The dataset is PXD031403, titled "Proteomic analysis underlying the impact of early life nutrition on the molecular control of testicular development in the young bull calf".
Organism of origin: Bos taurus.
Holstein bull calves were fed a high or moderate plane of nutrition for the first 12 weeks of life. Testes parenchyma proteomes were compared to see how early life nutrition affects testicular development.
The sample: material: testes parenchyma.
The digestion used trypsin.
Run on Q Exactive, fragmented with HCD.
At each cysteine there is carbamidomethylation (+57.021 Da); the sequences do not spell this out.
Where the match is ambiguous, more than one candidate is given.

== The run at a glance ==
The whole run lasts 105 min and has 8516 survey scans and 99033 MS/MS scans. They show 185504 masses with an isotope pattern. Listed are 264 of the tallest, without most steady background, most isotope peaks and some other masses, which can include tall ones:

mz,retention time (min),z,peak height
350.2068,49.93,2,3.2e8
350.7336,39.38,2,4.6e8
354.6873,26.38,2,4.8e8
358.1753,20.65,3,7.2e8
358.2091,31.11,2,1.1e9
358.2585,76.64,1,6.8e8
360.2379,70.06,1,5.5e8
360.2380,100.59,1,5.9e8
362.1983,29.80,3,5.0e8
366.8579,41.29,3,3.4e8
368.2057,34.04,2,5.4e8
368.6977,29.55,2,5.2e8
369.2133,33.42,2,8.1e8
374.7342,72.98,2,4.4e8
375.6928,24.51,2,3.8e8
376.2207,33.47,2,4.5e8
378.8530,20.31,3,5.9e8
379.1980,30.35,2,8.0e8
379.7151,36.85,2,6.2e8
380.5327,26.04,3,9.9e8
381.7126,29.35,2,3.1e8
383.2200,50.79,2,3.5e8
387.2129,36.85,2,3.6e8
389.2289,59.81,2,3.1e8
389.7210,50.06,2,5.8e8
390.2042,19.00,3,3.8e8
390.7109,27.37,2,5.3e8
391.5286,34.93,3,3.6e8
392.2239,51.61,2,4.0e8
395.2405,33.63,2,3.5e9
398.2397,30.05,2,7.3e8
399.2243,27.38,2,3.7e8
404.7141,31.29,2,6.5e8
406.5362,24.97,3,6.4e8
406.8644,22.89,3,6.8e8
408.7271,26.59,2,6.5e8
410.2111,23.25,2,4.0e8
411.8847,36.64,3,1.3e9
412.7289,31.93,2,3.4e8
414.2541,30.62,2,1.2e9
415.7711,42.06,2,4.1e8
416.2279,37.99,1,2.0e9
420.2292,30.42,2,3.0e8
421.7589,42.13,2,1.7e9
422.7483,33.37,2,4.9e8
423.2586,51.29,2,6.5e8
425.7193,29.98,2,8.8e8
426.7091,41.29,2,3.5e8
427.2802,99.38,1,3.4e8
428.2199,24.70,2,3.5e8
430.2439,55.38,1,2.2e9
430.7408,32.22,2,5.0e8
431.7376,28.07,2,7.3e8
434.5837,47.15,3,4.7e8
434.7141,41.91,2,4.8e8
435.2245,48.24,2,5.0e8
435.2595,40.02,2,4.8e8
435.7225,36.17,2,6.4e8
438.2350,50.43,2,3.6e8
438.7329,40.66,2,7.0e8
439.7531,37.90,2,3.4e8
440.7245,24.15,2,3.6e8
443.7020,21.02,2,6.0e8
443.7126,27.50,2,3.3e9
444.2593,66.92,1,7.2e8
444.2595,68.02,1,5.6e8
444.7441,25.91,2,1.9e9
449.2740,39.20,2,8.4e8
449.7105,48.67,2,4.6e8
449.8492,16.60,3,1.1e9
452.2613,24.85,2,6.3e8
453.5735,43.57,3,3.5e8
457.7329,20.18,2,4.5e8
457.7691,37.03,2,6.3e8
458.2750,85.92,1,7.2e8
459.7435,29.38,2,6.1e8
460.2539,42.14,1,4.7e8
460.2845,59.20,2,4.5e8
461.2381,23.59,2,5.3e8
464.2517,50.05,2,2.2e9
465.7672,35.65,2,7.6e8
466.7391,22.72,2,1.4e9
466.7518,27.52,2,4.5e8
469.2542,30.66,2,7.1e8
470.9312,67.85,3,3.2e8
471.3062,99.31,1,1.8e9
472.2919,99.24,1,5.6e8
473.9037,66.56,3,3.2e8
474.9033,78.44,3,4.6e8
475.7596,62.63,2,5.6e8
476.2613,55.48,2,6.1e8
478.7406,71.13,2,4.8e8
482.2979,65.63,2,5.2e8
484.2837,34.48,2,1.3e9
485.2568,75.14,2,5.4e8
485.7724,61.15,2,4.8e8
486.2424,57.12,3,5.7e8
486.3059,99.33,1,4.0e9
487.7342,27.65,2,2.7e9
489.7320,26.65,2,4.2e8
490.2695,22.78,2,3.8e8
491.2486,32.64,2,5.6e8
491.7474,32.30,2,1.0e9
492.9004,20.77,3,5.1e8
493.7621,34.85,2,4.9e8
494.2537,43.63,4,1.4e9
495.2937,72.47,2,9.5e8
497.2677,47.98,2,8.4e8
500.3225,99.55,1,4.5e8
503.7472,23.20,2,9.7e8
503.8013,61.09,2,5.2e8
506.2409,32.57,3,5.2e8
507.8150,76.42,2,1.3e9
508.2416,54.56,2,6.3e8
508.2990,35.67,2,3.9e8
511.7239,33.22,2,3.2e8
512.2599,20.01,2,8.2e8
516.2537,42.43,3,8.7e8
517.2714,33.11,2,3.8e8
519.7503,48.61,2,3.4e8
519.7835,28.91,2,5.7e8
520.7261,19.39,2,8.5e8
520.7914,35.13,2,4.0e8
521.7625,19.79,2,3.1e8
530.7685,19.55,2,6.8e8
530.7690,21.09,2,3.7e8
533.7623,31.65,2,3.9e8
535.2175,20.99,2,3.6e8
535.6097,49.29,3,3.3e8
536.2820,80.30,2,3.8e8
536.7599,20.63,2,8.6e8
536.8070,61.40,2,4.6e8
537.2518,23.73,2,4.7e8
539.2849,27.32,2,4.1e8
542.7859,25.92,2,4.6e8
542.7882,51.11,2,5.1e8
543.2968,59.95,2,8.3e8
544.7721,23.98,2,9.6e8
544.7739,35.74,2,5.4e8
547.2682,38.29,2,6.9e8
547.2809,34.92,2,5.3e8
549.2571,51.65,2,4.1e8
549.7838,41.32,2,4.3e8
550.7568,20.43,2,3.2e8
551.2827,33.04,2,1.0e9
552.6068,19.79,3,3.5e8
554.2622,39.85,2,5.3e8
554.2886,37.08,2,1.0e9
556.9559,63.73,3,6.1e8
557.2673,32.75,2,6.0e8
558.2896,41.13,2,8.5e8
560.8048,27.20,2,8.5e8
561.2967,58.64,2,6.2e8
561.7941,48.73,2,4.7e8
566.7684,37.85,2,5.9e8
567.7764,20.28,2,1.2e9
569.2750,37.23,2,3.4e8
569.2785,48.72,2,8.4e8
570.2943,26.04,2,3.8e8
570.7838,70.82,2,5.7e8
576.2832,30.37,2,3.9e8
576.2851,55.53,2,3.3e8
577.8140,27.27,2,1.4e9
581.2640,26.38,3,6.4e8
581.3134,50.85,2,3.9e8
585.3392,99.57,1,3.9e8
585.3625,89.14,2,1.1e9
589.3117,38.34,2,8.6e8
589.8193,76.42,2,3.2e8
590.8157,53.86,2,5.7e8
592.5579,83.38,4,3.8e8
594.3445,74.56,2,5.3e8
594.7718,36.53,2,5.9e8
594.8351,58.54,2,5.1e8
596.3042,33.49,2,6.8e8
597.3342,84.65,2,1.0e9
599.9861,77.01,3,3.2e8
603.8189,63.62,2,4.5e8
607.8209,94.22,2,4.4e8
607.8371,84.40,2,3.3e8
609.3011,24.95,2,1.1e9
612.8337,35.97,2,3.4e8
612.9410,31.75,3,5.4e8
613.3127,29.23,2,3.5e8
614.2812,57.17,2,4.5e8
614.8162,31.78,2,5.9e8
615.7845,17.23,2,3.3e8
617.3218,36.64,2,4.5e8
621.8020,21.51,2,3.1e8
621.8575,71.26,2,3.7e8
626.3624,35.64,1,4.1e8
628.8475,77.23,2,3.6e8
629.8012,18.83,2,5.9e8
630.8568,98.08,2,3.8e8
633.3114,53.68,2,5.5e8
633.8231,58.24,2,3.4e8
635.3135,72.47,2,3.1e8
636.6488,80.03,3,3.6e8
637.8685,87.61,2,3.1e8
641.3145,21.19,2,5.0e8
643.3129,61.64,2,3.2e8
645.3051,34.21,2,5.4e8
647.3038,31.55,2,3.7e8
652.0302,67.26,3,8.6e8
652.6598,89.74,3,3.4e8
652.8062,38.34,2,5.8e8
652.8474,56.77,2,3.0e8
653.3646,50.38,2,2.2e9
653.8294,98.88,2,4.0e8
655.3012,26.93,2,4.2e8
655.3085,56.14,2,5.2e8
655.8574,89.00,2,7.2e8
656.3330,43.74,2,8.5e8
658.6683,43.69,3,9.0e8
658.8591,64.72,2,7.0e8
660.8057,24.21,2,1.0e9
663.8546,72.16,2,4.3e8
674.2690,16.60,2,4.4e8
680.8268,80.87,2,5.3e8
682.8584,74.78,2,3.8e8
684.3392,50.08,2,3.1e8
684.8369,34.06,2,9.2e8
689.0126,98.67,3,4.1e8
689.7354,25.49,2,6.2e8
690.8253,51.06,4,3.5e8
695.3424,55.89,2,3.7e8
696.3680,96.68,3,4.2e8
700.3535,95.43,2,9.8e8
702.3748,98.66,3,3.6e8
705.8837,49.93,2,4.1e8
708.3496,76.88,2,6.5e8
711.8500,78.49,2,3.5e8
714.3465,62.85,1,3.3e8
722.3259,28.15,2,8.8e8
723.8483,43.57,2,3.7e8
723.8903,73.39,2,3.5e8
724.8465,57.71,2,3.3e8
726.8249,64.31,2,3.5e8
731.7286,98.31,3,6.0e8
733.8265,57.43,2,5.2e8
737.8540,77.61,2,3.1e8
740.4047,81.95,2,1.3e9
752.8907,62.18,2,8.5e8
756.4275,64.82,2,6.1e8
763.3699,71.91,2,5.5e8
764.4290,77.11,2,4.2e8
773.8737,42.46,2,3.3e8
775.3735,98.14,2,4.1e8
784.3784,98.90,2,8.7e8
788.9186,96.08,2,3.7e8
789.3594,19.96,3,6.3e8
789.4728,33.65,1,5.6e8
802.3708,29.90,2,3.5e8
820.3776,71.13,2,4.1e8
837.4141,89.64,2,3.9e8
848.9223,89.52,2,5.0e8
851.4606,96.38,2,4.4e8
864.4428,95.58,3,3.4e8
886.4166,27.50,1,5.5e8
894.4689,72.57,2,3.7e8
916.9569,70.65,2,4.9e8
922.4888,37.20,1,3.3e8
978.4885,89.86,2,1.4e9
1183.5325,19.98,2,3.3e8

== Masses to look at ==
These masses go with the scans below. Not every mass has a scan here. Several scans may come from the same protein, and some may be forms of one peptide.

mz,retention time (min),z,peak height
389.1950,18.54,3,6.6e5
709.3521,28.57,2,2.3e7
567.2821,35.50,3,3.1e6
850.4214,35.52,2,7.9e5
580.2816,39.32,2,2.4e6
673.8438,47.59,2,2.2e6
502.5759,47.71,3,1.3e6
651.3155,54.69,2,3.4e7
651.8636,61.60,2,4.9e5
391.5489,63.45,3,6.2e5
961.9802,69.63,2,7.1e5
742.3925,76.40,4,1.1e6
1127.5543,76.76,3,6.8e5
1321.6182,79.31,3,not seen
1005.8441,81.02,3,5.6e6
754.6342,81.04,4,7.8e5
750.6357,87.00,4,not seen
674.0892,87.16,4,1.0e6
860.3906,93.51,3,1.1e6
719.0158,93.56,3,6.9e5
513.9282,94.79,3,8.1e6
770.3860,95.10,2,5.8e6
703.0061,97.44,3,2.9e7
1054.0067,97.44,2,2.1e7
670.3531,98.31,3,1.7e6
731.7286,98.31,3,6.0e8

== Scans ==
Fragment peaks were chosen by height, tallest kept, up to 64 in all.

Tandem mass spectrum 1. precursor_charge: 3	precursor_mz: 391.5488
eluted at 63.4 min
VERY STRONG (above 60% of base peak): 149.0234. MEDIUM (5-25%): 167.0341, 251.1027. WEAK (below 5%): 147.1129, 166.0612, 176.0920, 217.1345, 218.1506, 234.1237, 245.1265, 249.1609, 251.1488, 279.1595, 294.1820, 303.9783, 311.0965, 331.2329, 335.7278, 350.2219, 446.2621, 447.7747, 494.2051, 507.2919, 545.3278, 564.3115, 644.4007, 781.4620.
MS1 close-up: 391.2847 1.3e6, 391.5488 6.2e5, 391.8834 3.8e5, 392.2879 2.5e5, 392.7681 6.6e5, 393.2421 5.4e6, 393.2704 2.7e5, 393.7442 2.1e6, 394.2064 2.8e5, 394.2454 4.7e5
Identified fragments: y1+ = 147.1129; y2+ = 218.1506; a2+ = 251.1027; y3+ = 331.2329; y4+ = 446.2621; y8++ = 447.7747; y5+ = 545.3278; y6+ = 644.4007; y7+ = 781.4620
Peptide matches:
  DYIHVVDLAK | near certain
Protein: UDP-N-acetylglucosamine 4-epimerase (GALE, A0A452DIP2)

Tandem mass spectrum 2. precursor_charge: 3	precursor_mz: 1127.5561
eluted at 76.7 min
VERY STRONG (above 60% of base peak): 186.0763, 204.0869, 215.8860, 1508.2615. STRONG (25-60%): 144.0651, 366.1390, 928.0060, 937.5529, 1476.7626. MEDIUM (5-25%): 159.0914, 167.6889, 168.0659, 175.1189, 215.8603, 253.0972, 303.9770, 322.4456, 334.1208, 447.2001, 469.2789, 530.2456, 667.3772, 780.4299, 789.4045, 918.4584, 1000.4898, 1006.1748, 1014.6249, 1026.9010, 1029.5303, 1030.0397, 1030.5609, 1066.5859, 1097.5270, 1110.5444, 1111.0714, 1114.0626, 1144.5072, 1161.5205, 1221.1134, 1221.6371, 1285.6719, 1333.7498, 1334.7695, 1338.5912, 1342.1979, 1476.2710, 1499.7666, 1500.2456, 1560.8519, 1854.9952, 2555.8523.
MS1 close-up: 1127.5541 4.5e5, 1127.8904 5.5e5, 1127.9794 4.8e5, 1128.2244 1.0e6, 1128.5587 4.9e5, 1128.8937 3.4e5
Identified fragments: nothing assigned
Peptide matches: not identified

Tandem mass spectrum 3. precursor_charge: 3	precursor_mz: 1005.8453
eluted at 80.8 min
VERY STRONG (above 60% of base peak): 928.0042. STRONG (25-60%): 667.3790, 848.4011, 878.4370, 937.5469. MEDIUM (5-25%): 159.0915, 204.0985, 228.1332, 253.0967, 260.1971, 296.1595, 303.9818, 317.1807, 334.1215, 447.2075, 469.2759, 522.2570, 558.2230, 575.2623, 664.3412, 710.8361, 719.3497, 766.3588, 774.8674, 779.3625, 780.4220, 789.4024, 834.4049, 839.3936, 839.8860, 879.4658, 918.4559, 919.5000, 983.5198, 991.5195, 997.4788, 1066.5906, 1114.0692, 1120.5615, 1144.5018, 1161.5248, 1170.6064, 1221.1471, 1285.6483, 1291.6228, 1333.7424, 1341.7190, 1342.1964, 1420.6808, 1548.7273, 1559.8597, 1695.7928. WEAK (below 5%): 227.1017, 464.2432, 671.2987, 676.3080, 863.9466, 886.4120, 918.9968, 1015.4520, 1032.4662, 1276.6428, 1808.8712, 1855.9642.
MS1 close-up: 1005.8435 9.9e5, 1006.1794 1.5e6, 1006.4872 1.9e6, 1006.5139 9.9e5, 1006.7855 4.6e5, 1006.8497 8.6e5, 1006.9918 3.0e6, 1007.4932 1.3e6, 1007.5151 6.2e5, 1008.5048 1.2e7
Identified fragments: Imm-W = 159.0915; int. EP = 227.1017; int. LN = 228.1332; y2+ = 260.1971; int. PPT = 296.1595; b2+ = 334.1215; b3+ = 447.2075; y8++ = 469.2759; int. PPTPE = 522.2570; b4+ = 575.2623; y12++ = 667.3790; b5+ = 676.3080; y14++ = 780.4220; b6+ = 789.4024; y16++ = 879.4658; b7-NH3+ = 886.4120; y17-H2O++ = 918.9968; y17-NH3++ = 919.5000; y17++ = 928.0042; y8+ = 937.5469; y18-H2O++ = 983.5198; b8-NH3+ = 1015.4520; b8+ = 1032.4662; y9+ = 1066.5906; y20++ = 1114.0692; b9-NH3+ = 1144.5018; b9+ = 1161.5248; y21++ = 1170.6064; y22++ = 1221.1471; y23-NH3++ = 1276.6428; y12+ = 1333.7424; y24++ = 1341.7190; y14+ = 1559.8597
Peptide matches:
  WM(ox)LQTLNEEPPTPEPAVEPPRTPELK | near certain
Protein: Thioredoxin domain-containing protein 5 (TXNDC5, A0A3Q1LUG9)

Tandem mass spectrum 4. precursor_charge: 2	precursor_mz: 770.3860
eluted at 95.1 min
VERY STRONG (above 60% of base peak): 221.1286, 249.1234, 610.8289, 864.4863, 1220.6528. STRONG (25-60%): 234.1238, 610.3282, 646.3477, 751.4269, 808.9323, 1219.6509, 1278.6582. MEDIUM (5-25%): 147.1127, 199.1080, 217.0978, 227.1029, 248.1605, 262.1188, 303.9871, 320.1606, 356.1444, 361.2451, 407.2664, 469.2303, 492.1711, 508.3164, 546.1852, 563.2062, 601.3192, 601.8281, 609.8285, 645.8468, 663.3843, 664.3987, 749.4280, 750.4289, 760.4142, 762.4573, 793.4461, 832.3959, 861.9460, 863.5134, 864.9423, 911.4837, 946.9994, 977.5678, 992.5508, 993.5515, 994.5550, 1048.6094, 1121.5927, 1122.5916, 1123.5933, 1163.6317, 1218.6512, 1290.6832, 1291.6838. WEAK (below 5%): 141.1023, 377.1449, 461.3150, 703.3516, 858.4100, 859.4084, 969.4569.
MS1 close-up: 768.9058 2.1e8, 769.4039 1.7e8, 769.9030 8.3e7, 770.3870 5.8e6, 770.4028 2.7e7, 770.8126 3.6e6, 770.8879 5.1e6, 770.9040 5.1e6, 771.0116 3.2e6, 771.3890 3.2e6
Identified fragments: y1+ = 147.1127; a2+ = 234.1238; b2+ = 262.1188; b3+ = 377.1449; y3+ = 407.2664; b4+ = 492.1711; y4+ = 508.3164; b5-NH3+ = 546.1852; b5+ = 563.2062; y6+ = 664.3987; y7+ = 793.4461; y8+ = 864.4863; y9+ = 977.5678; y10+ = 1048.6094; y11+ = 1163.6317; y12+ = 1278.6582
Peptide matches:
  NFDDAIAEGVTFIK | near certain
Protein: Thioredoxin domain-containing protein 5 (TXNDC5, A0A3Q1LUG9)
Further peaks fit a co-eluting peptide: VLLEAHVPLPHGTDNEVAVLQPPLVQLHEGNPYPR/5 at m/z 770.61, with b6+ = 663.3843; y6+ = 703.3516; y7+ = 832.3959; y8+ = 969.4569

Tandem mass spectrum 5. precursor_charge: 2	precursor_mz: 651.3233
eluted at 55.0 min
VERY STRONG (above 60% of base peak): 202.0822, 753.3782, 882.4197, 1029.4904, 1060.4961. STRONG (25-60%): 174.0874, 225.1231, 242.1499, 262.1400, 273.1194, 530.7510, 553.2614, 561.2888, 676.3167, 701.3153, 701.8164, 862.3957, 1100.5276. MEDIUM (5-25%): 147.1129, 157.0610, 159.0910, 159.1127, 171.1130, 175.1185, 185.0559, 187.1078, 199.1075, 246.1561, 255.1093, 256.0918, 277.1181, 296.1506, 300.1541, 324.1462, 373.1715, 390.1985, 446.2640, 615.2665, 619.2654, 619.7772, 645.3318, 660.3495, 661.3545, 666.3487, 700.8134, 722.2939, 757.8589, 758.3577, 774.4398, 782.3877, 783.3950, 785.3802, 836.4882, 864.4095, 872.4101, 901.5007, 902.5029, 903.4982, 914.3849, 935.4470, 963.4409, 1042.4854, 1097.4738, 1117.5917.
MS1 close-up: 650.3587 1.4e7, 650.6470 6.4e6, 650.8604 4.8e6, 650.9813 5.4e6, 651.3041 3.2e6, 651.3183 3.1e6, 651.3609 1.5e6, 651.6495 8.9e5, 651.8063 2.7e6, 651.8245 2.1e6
Identified fragments: y1+ = 147.1129; Imm-W = 159.0910; b2-NH3+ = 225.1231; b2+ = 242.1499; y2+ = 262.1400; int. DLA = 300.1541; y4+ = 446.2640; y9++ = 530.7510; y5+ = 561.2888; y6+ = 676.3167; y7+ = 862.3957; y8+ = 963.4409; y9-H2O+ = 1042.4854; y9+ = 1060.4961
Peptide matches:
  LQPTWN(deam)DLADK | near certain
Protein: Thioredoxin domain-containing protein 5 (TXNDC5, A0A3Q1LUG9)

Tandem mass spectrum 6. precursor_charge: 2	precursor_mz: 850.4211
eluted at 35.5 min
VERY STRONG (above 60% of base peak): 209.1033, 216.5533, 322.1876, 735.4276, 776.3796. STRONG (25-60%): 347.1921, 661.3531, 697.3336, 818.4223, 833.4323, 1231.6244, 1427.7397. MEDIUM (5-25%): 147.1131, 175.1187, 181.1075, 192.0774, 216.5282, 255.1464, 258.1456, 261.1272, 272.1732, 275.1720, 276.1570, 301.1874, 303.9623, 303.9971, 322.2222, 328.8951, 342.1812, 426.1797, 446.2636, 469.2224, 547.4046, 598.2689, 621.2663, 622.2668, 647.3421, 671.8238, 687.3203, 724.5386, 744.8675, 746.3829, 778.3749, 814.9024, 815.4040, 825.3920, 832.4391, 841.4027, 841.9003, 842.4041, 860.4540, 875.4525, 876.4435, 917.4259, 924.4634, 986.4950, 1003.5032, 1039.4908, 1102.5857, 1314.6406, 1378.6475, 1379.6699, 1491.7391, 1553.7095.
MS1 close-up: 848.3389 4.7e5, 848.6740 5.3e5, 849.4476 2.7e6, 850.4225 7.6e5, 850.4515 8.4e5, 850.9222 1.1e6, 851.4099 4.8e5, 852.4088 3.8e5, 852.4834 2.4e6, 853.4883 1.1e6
Identified fragments: y1+ = 147.1131; a2+ = 181.1075; b2+ = 209.1033; y2-H2O+ = 258.1456; int. LM(ox) = 261.1272; y2+ = 276.1570; b3+ = 322.1876; y3+ = 347.1921; y4+ = 446.2636; b4+ = 469.2224; b5+ = 598.2689; y7+ = 661.3531; b6+ = 697.3336; y14++ = 746.3829; y8+ = 776.3796; y15++ = 814.9024; y15++ iso1 = 815.4040; p-CH4SO++ = 818.4223; b7+ = 825.3920; p-H2O++ = 841.4027; p-NH3++ = 841.9003; p-NH3++ iso1 = 842.4041; y9+ = 875.4525; b8+ = 924.4634; y10-NH3+ = 986.4950; y10+ = 1003.5032; b9+ = 1039.4908; y11+ = 1102.5857; y12+ = 1231.6244; y13+ = 1378.6475; y14-CH4SO+ = 1427.7397; y14+ = 1491.7391; b15+ = 1553.7095
Peptide matches:
  AHLM(ox)EVQVN(deam)GGTVAEK | near certain
Protein: Large ribosomal subunit protein uL3 (RPL3, P39872)

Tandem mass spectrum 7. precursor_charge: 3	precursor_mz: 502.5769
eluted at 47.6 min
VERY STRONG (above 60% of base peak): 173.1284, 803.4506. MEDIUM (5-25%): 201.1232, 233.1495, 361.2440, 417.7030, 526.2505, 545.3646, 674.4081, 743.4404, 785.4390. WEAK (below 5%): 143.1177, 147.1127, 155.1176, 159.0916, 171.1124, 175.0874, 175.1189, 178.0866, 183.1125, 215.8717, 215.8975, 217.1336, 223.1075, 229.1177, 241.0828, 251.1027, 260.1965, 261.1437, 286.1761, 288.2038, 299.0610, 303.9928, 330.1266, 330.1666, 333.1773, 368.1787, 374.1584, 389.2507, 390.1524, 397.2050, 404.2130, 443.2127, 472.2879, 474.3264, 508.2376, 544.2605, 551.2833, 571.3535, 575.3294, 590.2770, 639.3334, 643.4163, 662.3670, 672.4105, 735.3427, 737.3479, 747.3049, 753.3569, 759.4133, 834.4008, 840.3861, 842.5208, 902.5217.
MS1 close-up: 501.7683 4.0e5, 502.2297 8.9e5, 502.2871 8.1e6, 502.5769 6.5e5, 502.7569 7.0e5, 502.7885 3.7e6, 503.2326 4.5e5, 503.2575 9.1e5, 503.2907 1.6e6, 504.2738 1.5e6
Identified fragments: Imm-W = 159.0916; y1+ = 175.1189; b6++ = 374.1584; y3+ = 389.2507; b3+ = 390.1524; y4+ = 575.3294; y5+ = 662.3670; b6+ = 747.3049; p++ = 753.3569; y6+ = 759.4133
Peptide matches:
  DHHIEDPSWITR | very likely
Protein: Zinc finger and BTB domain-containing protein 20 (ZBTB20, A0A3Q1MWJ3)

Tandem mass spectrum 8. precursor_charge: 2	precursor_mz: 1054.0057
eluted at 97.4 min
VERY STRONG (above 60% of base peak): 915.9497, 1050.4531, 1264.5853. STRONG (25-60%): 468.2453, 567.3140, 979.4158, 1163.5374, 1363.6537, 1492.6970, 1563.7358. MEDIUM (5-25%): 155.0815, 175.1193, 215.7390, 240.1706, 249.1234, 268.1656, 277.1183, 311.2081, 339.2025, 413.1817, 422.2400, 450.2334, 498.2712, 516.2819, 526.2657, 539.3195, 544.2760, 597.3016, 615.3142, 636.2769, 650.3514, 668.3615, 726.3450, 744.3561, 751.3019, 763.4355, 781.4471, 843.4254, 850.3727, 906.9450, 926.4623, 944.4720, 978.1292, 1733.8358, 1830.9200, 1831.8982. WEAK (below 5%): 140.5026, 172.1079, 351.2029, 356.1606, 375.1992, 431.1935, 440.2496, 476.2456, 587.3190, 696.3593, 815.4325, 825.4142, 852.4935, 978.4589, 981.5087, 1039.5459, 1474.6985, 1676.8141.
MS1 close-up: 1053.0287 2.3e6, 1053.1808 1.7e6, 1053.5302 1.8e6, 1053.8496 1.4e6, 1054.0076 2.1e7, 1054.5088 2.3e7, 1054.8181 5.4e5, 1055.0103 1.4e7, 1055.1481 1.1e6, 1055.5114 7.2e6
Identified fragments: int. PG = 155.0815; y1+ = 175.1193; a2+ = 249.1234; int. PGL = 268.1656; b2+ = 277.1183; int. PGLA = 339.2025; b3-H2O+ = 356.1606; y3+ = 375.1992; b4-H2O+ = 413.1817; b4+ = 431.1935; int. PGLAE = 468.2453; y4+ = 476.2456; a5+ = 516.2819; b5-H2O+ = 526.2657; b5+ = 544.2760; int. PGLAEV = 567.3140; a6+ = 587.3190; b6-H2O+ = 597.3016; b6+ = 615.3142; y5+ = 636.2769; b7-H2O+ = 726.3450; b7+ = 744.3561; y6+ = 751.3019; a8+ = 815.4325; b8-H2O+ = 825.4142; b8+ = 843.4254; y7+ = 850.3727; y17-H2O++ = 906.9450; y17++ = 915.9497; b9-H2O+ = 926.4623; b9+ = 944.4720; y8+ = 979.4158; b10-H2O+ = 1039.5459; y9+ = 1050.4531; y10+ = 1163.5374; y11+ = 1264.5853; y12+ = 1363.6537; y13-H2O+ = 1474.6985; y13+ = 1492.6970; y14+ = 1563.7358; y15+ = 1676.8141; y16+ = 1733.8358
Peptide matches:
  EFPGLAEVTIAEVDCTAER | near certain
Protein: Thioredoxin domain-containing protein 5 (TXNDC5, A0A3Q1LUG9)

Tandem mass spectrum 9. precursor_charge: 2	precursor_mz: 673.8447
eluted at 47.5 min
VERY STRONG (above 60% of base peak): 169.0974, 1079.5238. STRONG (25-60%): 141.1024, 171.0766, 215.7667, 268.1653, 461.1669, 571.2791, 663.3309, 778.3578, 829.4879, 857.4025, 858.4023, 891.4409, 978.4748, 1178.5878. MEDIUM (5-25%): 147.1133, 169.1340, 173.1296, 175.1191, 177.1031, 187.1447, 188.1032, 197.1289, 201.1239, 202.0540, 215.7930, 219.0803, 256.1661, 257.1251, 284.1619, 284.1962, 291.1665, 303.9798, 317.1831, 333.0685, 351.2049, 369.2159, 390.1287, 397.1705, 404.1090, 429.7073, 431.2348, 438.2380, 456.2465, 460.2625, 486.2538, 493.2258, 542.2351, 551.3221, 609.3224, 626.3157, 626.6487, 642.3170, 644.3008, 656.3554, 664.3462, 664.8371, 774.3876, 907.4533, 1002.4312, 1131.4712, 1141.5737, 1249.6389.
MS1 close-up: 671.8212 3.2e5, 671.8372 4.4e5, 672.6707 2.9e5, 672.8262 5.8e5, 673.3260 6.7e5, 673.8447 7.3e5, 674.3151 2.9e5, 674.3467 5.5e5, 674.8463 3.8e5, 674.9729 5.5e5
Identified fragments: a2+ = 141.1024; b2+ = 169.0974; y1+ = 175.1191; b3+ = 268.1653; b4-H2O+ = 351.2049; b4+ = 369.2159; b6-H2O+ = 551.3221; p-H2O++ = 664.8371; y6+ = 778.3578; y8+ = 978.4748; y9+ = 1079.5238; y10+ = 1178.5878
Peptide matches:
  APVTTVLCGLCR | long shot
Protein: UDP-N-acetylglucosamine 4-epimerase (GALE, A0A452DIP2), if the peptide is right

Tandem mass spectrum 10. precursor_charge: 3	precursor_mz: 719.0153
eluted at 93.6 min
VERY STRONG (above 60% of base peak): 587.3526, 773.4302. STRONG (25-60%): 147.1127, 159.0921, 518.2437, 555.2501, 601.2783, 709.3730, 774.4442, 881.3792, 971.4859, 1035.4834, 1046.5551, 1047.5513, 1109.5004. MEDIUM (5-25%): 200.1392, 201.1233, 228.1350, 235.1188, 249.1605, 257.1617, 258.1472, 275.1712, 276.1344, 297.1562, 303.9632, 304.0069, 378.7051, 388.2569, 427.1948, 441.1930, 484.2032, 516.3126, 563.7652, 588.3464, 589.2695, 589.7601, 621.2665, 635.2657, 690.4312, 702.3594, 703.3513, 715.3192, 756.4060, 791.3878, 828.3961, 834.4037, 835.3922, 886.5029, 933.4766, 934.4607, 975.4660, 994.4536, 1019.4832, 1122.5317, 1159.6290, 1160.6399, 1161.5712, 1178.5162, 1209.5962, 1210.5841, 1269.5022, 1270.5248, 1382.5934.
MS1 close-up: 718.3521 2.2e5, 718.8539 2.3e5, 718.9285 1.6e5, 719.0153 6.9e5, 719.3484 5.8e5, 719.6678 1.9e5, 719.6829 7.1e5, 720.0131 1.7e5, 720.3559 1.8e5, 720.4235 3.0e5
Identified fragments: y1+ = 147.1127; Imm-W = 159.0921; b2+ = 235.1188; y2-H2O+ = 257.1617; y2-NH3+ = 258.1472; y2+ = 275.1712; y6-NH3++ = 378.7051; y3+ = 388.2569; b7++ = 441.1930; int. PQEE = 484.2032; y4+ = 516.3126; b9++ = 555.2501; y5+ = 587.3526; b5+ = 589.2695; b10++ = 635.2657; y6-NH3+ = 756.4060; y6+ = 773.4302; b7+ = 881.3792; y7+ = 886.5029; b8+ = 994.4536; y8+ = 1046.5551; b9+ = 1109.5004; y9+ = 1161.5712; b10+ = 1269.5022; b11+ = 1382.5934
Peptide matches:
  PHPQEEYLDCLWAQIQK | near certain
Protein: Nuclear cap binding protein subunit 1 (NCBP1, A0AAA9RYB6)

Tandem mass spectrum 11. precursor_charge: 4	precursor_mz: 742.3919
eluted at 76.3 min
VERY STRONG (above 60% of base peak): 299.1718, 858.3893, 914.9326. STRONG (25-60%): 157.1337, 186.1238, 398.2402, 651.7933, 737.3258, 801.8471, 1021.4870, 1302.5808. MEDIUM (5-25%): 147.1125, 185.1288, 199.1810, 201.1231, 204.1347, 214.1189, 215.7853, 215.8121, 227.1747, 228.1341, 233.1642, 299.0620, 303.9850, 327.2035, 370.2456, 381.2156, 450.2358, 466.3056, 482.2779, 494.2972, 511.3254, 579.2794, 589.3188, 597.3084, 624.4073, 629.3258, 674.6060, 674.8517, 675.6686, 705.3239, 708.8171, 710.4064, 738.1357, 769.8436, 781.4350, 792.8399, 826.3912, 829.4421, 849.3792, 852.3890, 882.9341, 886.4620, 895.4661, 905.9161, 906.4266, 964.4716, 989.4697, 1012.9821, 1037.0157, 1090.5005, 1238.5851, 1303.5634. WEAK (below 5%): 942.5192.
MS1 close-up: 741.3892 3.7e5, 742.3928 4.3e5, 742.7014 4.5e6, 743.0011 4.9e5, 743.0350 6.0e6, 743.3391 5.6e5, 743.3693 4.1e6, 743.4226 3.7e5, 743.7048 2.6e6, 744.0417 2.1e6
Identified fragments: y4+ = 482.2779; y11++ = 589.3188; y5+ = 597.3084; y26++++ = 674.6060; y26++++ iso1 = 674.8517; y6+ = 710.4064; p-NH3++++ = 738.1357; y7+ = 781.4350; b18-H2O++ = 886.4620; b18++ = 895.4661; b21++ = 1037.0157
Peptide matches:
  ASLHGGEPATIVRQDLGSPEGIALDHLGR | toss-up
Protein: Nidogen-1 (NID1, A6QNS6), if the peptide is right
Further peaks fit a co-eluting peptide: AINVLLEGNPDTHSWEM(ox)VGK/3 at m/z 742.70, with y1+ = 147.1125; b2+ = 185.1288; y2+ = 204.1347; b3+ = 299.1718; b4+ = 398.2402; y4+ = 450.2358; b5+ = 511.3254; y5+ = 579.2794; b6+ = 624.4073; y7+ = 852.3890; y9+ = 1090.5005; y11+ = 1302.5808

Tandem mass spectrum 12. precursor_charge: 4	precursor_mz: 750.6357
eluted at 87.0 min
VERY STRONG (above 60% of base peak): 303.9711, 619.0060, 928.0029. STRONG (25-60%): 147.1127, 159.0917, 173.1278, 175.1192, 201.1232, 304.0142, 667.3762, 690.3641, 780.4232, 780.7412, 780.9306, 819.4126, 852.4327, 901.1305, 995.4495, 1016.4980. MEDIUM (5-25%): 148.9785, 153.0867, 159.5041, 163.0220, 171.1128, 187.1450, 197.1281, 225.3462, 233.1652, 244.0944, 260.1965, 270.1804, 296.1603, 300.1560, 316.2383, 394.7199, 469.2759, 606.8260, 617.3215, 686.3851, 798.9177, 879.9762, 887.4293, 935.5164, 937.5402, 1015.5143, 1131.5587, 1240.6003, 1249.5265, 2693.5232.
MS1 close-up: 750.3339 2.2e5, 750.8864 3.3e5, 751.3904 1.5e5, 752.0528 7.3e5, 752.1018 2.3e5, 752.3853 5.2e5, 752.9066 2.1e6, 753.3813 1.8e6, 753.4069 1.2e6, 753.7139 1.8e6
Against scan 3, this peptide measures about 16.00 Da lighter. Recurring here: that scan's y2+, y8+, y8++, y12++, y14++ and y17++.
Identified fragments: y1+ = 147.1127; Imm-W = 159.0917; y2+ = 260.1965; int. PPT = 296.1603; int. AVE = 300.1560; y8++ = 469.2759; y17+++ = 619.0060; y12++ = 667.3762; y14++ = 780.4232; y21+++ = 780.7412; y14++ iso1 = 780.9306; y17++ = 928.0029; y8+ = 937.5402; b8+ = 1016.4980
Peptide matches:
  WMLQTLNEEPPTPEPAVEPPRTPELK | very likely
Protein: Thioredoxin domain-containing protein 5 (TXNDC5, A0A3Q1LUG9)

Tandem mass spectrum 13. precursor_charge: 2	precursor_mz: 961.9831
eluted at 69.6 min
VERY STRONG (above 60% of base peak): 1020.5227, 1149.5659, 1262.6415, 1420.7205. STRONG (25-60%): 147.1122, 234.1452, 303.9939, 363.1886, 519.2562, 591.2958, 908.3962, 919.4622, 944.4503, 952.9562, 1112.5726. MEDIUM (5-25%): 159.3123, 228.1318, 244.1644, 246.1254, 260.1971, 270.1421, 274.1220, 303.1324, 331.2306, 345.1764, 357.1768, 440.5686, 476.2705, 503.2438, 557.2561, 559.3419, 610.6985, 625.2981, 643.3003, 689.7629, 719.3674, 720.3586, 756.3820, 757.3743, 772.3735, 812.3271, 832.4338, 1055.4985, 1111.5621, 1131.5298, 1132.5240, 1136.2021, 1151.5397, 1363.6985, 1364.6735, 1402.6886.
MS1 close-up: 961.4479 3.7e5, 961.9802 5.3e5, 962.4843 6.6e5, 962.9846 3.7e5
Identified fragments: y1+ = 147.1122; y2+ = 234.1452; b3-H2O+ = 270.1421; int. SSQ = 303.1324; y3-H2O+ = 345.1764; b4-H2O+ = 357.1768; y3+ = 363.1886; y4+ = 476.2705; b5+ = 503.2438; y5+ = 591.2958; b7-H2O+ = 643.3003; y6+ = 719.3674; b8-H2O+ = 756.3820; b8-NH3+ = 757.3743; y7+ = 832.4338; y8+ = 919.4622; y9+ = 1020.5227; y10-NH3+ = 1132.5240; y10+ = 1149.5659; y11+ = 1262.6415; y12+ = 1363.6985; y13-H2O+ = 1402.6886; y13+ = 1420.7205
Peptide matches:
  LSSSQGTIETSLQDIESK | near certain
Protein: Serine/threonine-protein kinase TBK1 (TBK1, A0AAA9TWW0)

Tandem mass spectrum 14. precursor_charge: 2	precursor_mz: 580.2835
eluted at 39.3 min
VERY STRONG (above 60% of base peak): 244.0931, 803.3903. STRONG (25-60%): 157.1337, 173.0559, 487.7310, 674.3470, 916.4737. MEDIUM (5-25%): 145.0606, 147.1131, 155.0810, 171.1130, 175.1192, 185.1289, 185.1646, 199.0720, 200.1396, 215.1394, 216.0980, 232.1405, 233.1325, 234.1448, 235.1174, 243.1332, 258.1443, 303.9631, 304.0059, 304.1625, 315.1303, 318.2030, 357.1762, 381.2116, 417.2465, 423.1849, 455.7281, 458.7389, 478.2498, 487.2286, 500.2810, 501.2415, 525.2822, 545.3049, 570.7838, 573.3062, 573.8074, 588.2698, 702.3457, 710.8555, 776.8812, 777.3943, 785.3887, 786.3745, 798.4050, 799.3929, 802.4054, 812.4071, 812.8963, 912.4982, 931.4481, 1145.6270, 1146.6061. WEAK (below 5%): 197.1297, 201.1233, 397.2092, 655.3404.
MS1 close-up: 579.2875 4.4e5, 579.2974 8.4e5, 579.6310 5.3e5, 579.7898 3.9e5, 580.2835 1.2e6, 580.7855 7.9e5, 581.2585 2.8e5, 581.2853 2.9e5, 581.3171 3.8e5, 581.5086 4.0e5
Identified fragments: a2+ = 145.0606; int. AL-CO = 157.1337; b2+ = 173.0559; y1+ = 175.1192; int. AL = 185.1289; int. LE-CO = 215.1394; a3+ = 216.0980; int. LE = 243.1332; b3+ = 244.0931; y2+ = 304.1625; b4+ = 357.1762; y3+ = 417.2465; y7++ = 458.7389; y4+ = 545.3049; y5+ = 674.3470; y6+ = 803.3903; y7+ = 916.4737
Peptide matches:
  DGALEEQIER | near certain
Protein: Nuclear cap binding protein subunit 1 (NCBP1, A0AAA9RYB6)

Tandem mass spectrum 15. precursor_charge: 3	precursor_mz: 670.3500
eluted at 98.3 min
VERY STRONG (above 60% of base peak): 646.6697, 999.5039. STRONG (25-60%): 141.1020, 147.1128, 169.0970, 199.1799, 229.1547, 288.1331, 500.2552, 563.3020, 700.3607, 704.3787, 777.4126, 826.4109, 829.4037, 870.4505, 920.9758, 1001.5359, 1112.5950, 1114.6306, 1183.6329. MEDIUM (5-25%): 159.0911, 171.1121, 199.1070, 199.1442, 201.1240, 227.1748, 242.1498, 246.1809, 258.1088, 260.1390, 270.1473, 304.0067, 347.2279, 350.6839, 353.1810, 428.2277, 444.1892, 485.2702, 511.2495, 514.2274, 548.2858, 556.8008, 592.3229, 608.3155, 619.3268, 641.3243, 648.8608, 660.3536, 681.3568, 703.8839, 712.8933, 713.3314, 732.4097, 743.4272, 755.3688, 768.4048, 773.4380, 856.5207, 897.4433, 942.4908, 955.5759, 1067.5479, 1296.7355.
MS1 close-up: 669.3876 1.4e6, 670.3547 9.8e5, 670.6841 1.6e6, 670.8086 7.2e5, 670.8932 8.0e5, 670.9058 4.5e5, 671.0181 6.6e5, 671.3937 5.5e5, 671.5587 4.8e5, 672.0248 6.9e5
Identified fragments: a2+ = 141.1020; y1+ = 147.1128; Imm-W = 159.0911; b2+ = 169.0970; int. LG = 171.1121; int. PT = 199.1070; int. TV = 201.1240; y2-NH3+ = 229.1547; a3+ = 242.1498; y2+ = 246.1809; int. EQ = 258.1088; int. TW-CO = 260.1390; b3+ = 270.1473; int. TW = 288.1331; y3+ = 347.2279; y6++ = 350.6839; int. WEQ = 444.1892; y9++ = 500.2552; int. PTWE = 514.2274; y10-NH3++ = 548.2858; y10++ = 556.8008; y5+ = 563.3020; y11++ = 592.3229; y17+++ = 646.6697; y12++ = 648.8608; y6+ = 700.3607; y13-H2O++ = 703.8839; y13-NH3++ = 704.3787; y13++ = 712.8933; b6+ = 713.3314; int. PTWEQL = 755.3688; y14-H2O++ = 768.4048; y14++ = 777.4126; b7+ = 826.4109; y7+ = 829.4037; y15++ = 870.4505; b8+ = 897.4433; y16++ = 920.9758; y8+ = 942.4908; y9+ = 999.5039; b10+ = 1067.5479; y10+ = 1112.5950; y11+ = 1183.6329
Peptide matches:
  APTWEQLALGLEHSETVK | near certain
Protein: Thioredoxin domain-containing protein 5 (TXNDC5, A0A3Q1LUG9)

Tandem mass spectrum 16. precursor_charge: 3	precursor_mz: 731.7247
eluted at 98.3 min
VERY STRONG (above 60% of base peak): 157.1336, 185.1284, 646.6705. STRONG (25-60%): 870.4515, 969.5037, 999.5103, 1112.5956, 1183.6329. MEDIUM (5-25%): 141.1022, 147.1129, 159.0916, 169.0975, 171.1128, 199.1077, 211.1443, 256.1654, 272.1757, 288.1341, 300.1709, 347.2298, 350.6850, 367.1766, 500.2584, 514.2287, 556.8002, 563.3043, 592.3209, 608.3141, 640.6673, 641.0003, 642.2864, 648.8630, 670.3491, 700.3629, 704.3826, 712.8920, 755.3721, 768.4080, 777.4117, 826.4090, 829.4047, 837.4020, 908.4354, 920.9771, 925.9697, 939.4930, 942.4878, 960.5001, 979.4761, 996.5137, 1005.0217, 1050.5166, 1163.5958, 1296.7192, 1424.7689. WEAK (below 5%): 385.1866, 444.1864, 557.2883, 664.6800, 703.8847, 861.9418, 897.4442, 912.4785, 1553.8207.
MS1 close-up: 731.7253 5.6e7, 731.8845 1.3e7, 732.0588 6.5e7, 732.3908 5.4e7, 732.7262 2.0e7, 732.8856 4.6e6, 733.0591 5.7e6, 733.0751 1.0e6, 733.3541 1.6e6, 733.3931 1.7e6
Relative to scan 15, the neutral mass is about 184.12 Da heavier. The two peak together, so the shorter may have broken off the longer in the ion source. The peaks in common include that scan's y11+, y11++, y12++, y13++, y14++, y15++, y16++ and y17+++. Moved by the same mass: that scan's b6+ to 897.4442 (b8+ here).
Identified fragments: int. AP-CO = 141.1022; y1+ = 147.1129; a2+ = 157.1336; Imm-W = 159.0916; int. AP = 169.0975; int. LG = 171.1128; b2+ = 185.1284; int. PT = 199.1077; b3+ = 256.1654; int. TW = 288.1341; y3+ = 347.2298; y6++ = 350.6850; int. PTW-H2O = 367.1766; int. PTW = 385.1866; int. WEQ = 444.1864; y9++ = 500.2584; int. PTWE = 514.2287; y10++ = 556.8002; y5+ = 563.3043; y11++ = 592.3209; int. PTWEQ = 642.2864; y17+++ = 646.6705; y12++ = 648.8630; y18+++ = 670.3491; y6+ = 700.3629; y13-H2O++ = 703.8847; y13-NH3++ = 704.3826; y13++ = 712.8920; int. PTWEQL = 755.3721; y14-H2O++ = 768.4080; y14++ = 777.4117; y7+ = 829.4047; y15-NH3++ = 861.9418; y15++ = 870.4515; b8+ = 897.4442; y16++ = 920.9771; y8+ = 942.4878; y17-H2O++ = 960.5001; y17++ = 969.5037; y18-NH3++ = 996.5137; y9+ = 999.5103; y18++ = 1005.0217; y10+ = 1112.5956; y11+ = 1183.6329; y12+ = 1296.7192; y13+ = 1424.7689; y14+ = 1553.8207
Peptide matches:
  ALAPTWEQLALGLEHSETVK | near certain
Protein: Thioredoxin domain-containing protein 5 (TXNDC5, A0A3Q1LUG9)
Further peaks fit a co-eluting peptide: WLLAAAGVEFEEK/2 at m/z 731.88, with b2+ = 300.1709; y7+ = 837.4020; y8+ = 908.4354; y9+ = 979.4761; y10+ = 1050.5166; y11+ = 1163.5958

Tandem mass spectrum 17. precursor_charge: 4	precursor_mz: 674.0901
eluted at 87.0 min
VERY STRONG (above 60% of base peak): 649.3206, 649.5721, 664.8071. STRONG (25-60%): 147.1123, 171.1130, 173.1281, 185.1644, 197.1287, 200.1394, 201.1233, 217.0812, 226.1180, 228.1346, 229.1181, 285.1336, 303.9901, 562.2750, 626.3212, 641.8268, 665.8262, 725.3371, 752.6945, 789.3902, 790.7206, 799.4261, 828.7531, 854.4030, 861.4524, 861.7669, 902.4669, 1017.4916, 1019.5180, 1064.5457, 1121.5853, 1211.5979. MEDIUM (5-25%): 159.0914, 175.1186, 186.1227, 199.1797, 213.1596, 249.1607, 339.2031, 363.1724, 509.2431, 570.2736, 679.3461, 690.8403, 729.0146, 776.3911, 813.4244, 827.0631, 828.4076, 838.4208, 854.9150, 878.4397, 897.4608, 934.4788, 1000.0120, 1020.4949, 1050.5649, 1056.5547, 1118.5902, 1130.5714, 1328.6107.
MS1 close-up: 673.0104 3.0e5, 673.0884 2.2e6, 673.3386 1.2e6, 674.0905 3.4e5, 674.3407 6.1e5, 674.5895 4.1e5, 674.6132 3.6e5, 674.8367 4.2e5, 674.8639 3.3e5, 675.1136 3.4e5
Identified fragments: y1+ = 175.1186; b2+ = 197.1287; y5++ = 363.1724; y4+ = 562.2750; y22++++ = 649.3206; y22++++ iso1 = 649.5721; y5+ = 725.3371; y18+++ = 729.0146; y19+++ = 752.6945; b15++ = 813.4244; y6+ = 838.4208; y13++ = 854.4030; y10+ = 1328.6107
Peptide matches:
  VPQIAFGSSVHIEPYTELYHYSR | very likely
Protein: Nidogen-1 (NID1, A6QNS6)

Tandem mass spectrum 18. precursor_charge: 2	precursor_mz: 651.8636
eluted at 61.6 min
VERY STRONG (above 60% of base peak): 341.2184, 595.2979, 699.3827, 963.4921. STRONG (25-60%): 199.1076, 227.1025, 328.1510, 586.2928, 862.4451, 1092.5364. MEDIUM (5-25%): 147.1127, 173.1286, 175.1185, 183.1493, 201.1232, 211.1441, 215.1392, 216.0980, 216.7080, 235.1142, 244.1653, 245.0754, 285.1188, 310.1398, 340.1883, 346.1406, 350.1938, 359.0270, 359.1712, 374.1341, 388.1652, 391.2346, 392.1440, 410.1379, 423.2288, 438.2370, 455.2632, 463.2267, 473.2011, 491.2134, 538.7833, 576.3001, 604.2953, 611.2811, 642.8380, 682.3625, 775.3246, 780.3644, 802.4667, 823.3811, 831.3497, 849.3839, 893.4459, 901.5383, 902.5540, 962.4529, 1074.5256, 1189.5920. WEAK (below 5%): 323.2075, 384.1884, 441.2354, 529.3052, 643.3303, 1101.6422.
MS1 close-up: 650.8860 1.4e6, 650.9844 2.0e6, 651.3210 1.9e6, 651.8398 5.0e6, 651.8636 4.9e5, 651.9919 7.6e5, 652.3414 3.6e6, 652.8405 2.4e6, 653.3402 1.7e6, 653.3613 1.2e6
Identified fragments: y1+ = 147.1127; b2+ = 216.0980; b3-H2O+ = 285.1188; b4-H2O+ = 384.1884; y8+ = 802.4667; y9+ = 901.5383
Peptide matches:
  TNSVVAVDLAVSK | very likely
Protein: Nidogen-1 (NID1, A6QNS6)
Further peaks fit a co-eluting peptide: IPETYPFNPPK/2 at m/z 651.84, with b2+ = 211.1441; y2+ = 244.1653; b3+ = 340.1883; y3+ = 341.2184; b4+ = 441.2354; y4+ = 455.2632; b5+ = 604.2953; y6+ = 699.3827; y7+ = 862.4451; y8+ = 963.4921; y9+ = 1092.5364; y10+ = 1189.5920

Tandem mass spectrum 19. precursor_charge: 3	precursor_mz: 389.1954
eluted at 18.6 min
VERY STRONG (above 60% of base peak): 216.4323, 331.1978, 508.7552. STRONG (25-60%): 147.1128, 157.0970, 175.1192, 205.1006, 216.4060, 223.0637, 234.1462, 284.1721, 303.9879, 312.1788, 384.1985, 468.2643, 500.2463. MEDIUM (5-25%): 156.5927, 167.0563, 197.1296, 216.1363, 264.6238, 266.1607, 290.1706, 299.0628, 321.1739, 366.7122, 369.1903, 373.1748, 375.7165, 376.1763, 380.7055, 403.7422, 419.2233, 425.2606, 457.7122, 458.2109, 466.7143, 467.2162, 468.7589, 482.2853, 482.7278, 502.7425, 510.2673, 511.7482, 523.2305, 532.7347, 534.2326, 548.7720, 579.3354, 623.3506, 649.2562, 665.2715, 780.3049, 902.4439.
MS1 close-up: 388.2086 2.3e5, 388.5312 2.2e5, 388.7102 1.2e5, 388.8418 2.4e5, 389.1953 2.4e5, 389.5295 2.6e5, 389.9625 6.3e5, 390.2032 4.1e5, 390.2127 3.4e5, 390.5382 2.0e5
Identified fragments: y2++ = 156.5927; y1+ = 175.1192; y5++ = 290.1706; y2+ = 312.1788; y7++ = 403.7422; y3+ = 425.2606; y8++ = 468.2643; y4+ = 482.2853; y5+ = 579.3354
Peptide matches:
  DDERAPGLHR | very likely
Protein: Zinc finger protein-like 1 (ZFPL1, Q2YDD3)

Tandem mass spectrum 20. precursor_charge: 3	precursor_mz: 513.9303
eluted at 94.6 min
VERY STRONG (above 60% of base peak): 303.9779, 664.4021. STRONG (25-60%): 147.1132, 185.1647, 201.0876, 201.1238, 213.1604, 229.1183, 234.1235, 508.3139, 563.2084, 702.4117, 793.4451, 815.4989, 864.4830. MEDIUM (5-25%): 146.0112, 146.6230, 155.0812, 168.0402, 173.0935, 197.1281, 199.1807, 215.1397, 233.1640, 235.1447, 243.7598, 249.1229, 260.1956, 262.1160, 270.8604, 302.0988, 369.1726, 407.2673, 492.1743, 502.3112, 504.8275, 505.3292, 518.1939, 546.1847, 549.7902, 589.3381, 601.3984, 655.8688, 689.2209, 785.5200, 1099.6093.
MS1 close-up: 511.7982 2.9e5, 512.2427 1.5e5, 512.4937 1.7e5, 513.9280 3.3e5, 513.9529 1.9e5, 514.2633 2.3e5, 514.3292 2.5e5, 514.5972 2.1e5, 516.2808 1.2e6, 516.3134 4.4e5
Same neutral mass as scan 4, in a different charge state. Shared peaks include scan 4's b4+, b5+, y1+, y3+, y4+, y6+, y7+ and y8+.
Identified fragments: y1+ = 147.1132; a2+ = 234.1235; y2+ = 260.1956; b2+ = 262.1160; int. DDA = 302.0988; y3+ = 407.2673; b4+ = 492.1743; y4+ = 508.3139; b5-NH3+ = 546.1847; b5+ = 563.2084; y6+ = 664.4021; y7+ = 793.4451; y8+ = 864.4830
Peptide matches:
  NFDDAIAEGVTFIK | near certain
Protein: Thioredoxin domain-containing protein 5 (TXNDC5, A0A3Q1LUG9)

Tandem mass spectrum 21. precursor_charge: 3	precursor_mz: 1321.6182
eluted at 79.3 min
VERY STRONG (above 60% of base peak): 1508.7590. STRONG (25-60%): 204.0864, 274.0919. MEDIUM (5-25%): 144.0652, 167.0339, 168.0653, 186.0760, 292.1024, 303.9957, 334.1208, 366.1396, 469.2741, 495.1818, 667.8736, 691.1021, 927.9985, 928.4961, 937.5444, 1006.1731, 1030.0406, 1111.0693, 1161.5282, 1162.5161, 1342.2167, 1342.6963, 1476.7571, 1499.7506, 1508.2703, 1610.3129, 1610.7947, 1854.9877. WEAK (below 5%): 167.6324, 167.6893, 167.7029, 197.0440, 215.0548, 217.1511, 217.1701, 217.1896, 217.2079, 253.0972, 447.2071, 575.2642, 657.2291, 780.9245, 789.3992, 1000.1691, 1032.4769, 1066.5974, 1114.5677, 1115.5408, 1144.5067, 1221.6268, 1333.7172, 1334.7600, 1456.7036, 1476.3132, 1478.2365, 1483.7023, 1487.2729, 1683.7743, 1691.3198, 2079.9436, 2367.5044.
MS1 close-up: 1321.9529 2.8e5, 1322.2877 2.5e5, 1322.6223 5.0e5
Identified fragments: nothing assigned
Peptide matches: no peptide assigned

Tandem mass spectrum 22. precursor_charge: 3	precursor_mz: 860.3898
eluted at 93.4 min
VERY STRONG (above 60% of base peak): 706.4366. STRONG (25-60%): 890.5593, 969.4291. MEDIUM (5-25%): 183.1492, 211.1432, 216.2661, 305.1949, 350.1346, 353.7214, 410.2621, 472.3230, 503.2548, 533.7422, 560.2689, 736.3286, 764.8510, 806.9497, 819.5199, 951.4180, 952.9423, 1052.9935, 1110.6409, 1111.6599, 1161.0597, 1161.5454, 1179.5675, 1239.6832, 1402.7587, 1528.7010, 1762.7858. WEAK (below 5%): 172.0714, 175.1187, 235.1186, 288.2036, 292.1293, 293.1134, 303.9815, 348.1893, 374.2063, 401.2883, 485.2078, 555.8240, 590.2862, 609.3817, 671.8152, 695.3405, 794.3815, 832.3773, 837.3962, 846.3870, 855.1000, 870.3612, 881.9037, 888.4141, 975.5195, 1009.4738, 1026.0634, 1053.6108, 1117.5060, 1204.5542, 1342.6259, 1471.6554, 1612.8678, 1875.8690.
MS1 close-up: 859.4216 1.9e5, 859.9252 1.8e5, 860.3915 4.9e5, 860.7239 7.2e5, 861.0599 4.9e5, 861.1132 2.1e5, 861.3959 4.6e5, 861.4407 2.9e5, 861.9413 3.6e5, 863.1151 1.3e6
Identified fragments: b2+ = 172.0714; y3+ = 348.1893; y14++ = 888.4141; y15++ = 952.9423; y16++ = 1009.4738; y17++ = 1052.9935; y18++ = 1117.5060; y20++ = 1204.5542
Peptide matches:
  GNSSESIEAIRDYEEEFFQNSK | very likely
Protein: Dynamin-like GTPase OPA1, mitochondrial (OPA1, A0A3Q1LJL3)

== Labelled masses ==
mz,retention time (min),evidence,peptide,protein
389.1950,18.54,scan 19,DDERAPGLHR,ZFPL1
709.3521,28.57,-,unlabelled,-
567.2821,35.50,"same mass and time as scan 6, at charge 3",AHLM(ox)EVQVN(deam)GGTVAEK,RPL3
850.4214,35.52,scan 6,AHLM(ox)EVQVN(deam)GGTVAEK,RPL3
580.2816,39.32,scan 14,DGALEEQIER,NCBP1
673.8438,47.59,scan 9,APVTTVLCGLCR (only a guess),"GALE, if the peptide is right"
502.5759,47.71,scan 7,DHHIEDPSWITR,ZBTB20
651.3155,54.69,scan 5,LQPTWN(deam)DLADK,TXNDC5
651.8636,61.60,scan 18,TNSVVAVDLAVSK,NID1
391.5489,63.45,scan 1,DYIHVVDLAK,GALE
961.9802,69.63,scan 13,LSSSQGTIETSLQDIESK,TBK1
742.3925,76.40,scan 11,ASLHGGEPATIVRQDLGSPEGIALDHLGR (uncertain),"NID1, if the peptide is right"
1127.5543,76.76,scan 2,unlabelled,-
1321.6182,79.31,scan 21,unlabelled,-
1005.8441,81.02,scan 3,WM(ox)LQTLNEEPPTPEPAVEPPRTPELK,TXNDC5
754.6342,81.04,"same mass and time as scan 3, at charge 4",WM(ox)LQTLNEEPPTPEPAVEPPRTPELK,TXNDC5
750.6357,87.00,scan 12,WMLQTLNEEPPTPEPAVEPPRTPELK,TXNDC5
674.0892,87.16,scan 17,VPQIAFGSSVHIEPYTELYHYSR,NID1
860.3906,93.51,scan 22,GNSSESIEAIRDYEEEFFQNSK,OPA1
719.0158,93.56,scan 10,PHPQEEYLDCLWAQIQK,NCBP1
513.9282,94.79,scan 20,NFDDAIAEGVTFIK,TXNDC5
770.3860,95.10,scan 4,NFDDAIAEGVTFIK,TXNDC5
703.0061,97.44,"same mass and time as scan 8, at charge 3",EFPGLAEVTIAEVDCTAER,TXNDC5
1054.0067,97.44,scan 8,EFPGLAEVTIAEVDCTAER,TXNDC5
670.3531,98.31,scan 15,APTWEQLALGLEHSETVK,TXNDC5
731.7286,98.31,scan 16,ALAPTWEQLALGLEHSETVK,TXNDC5

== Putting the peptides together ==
- Scans 3, 4, 5, 8, 12, 15, 16 and 20: 6 peptides of Thioredoxin domain-containing protein 5 (TXNDC5, A0A3Q1LUG9). These scans cover residues 100-110, 168-193, 227-246, 336-349 and 372-390 of its 437 residues.
- Scans 10 and 14: 2 peptides of Nuclear cap binding protein subunit 1 (NCBP1, A0AAA9RYB6). These scans cover residues 226-242 and 689-698 of its 794 residues.
- Scans 17 and 18: 2 peptides of Nidogen-1 (NID1, A6QNS6). These scans cover residues 553-575 and 1164-1176 of its 1241 residues. Scan 11 may belong here too.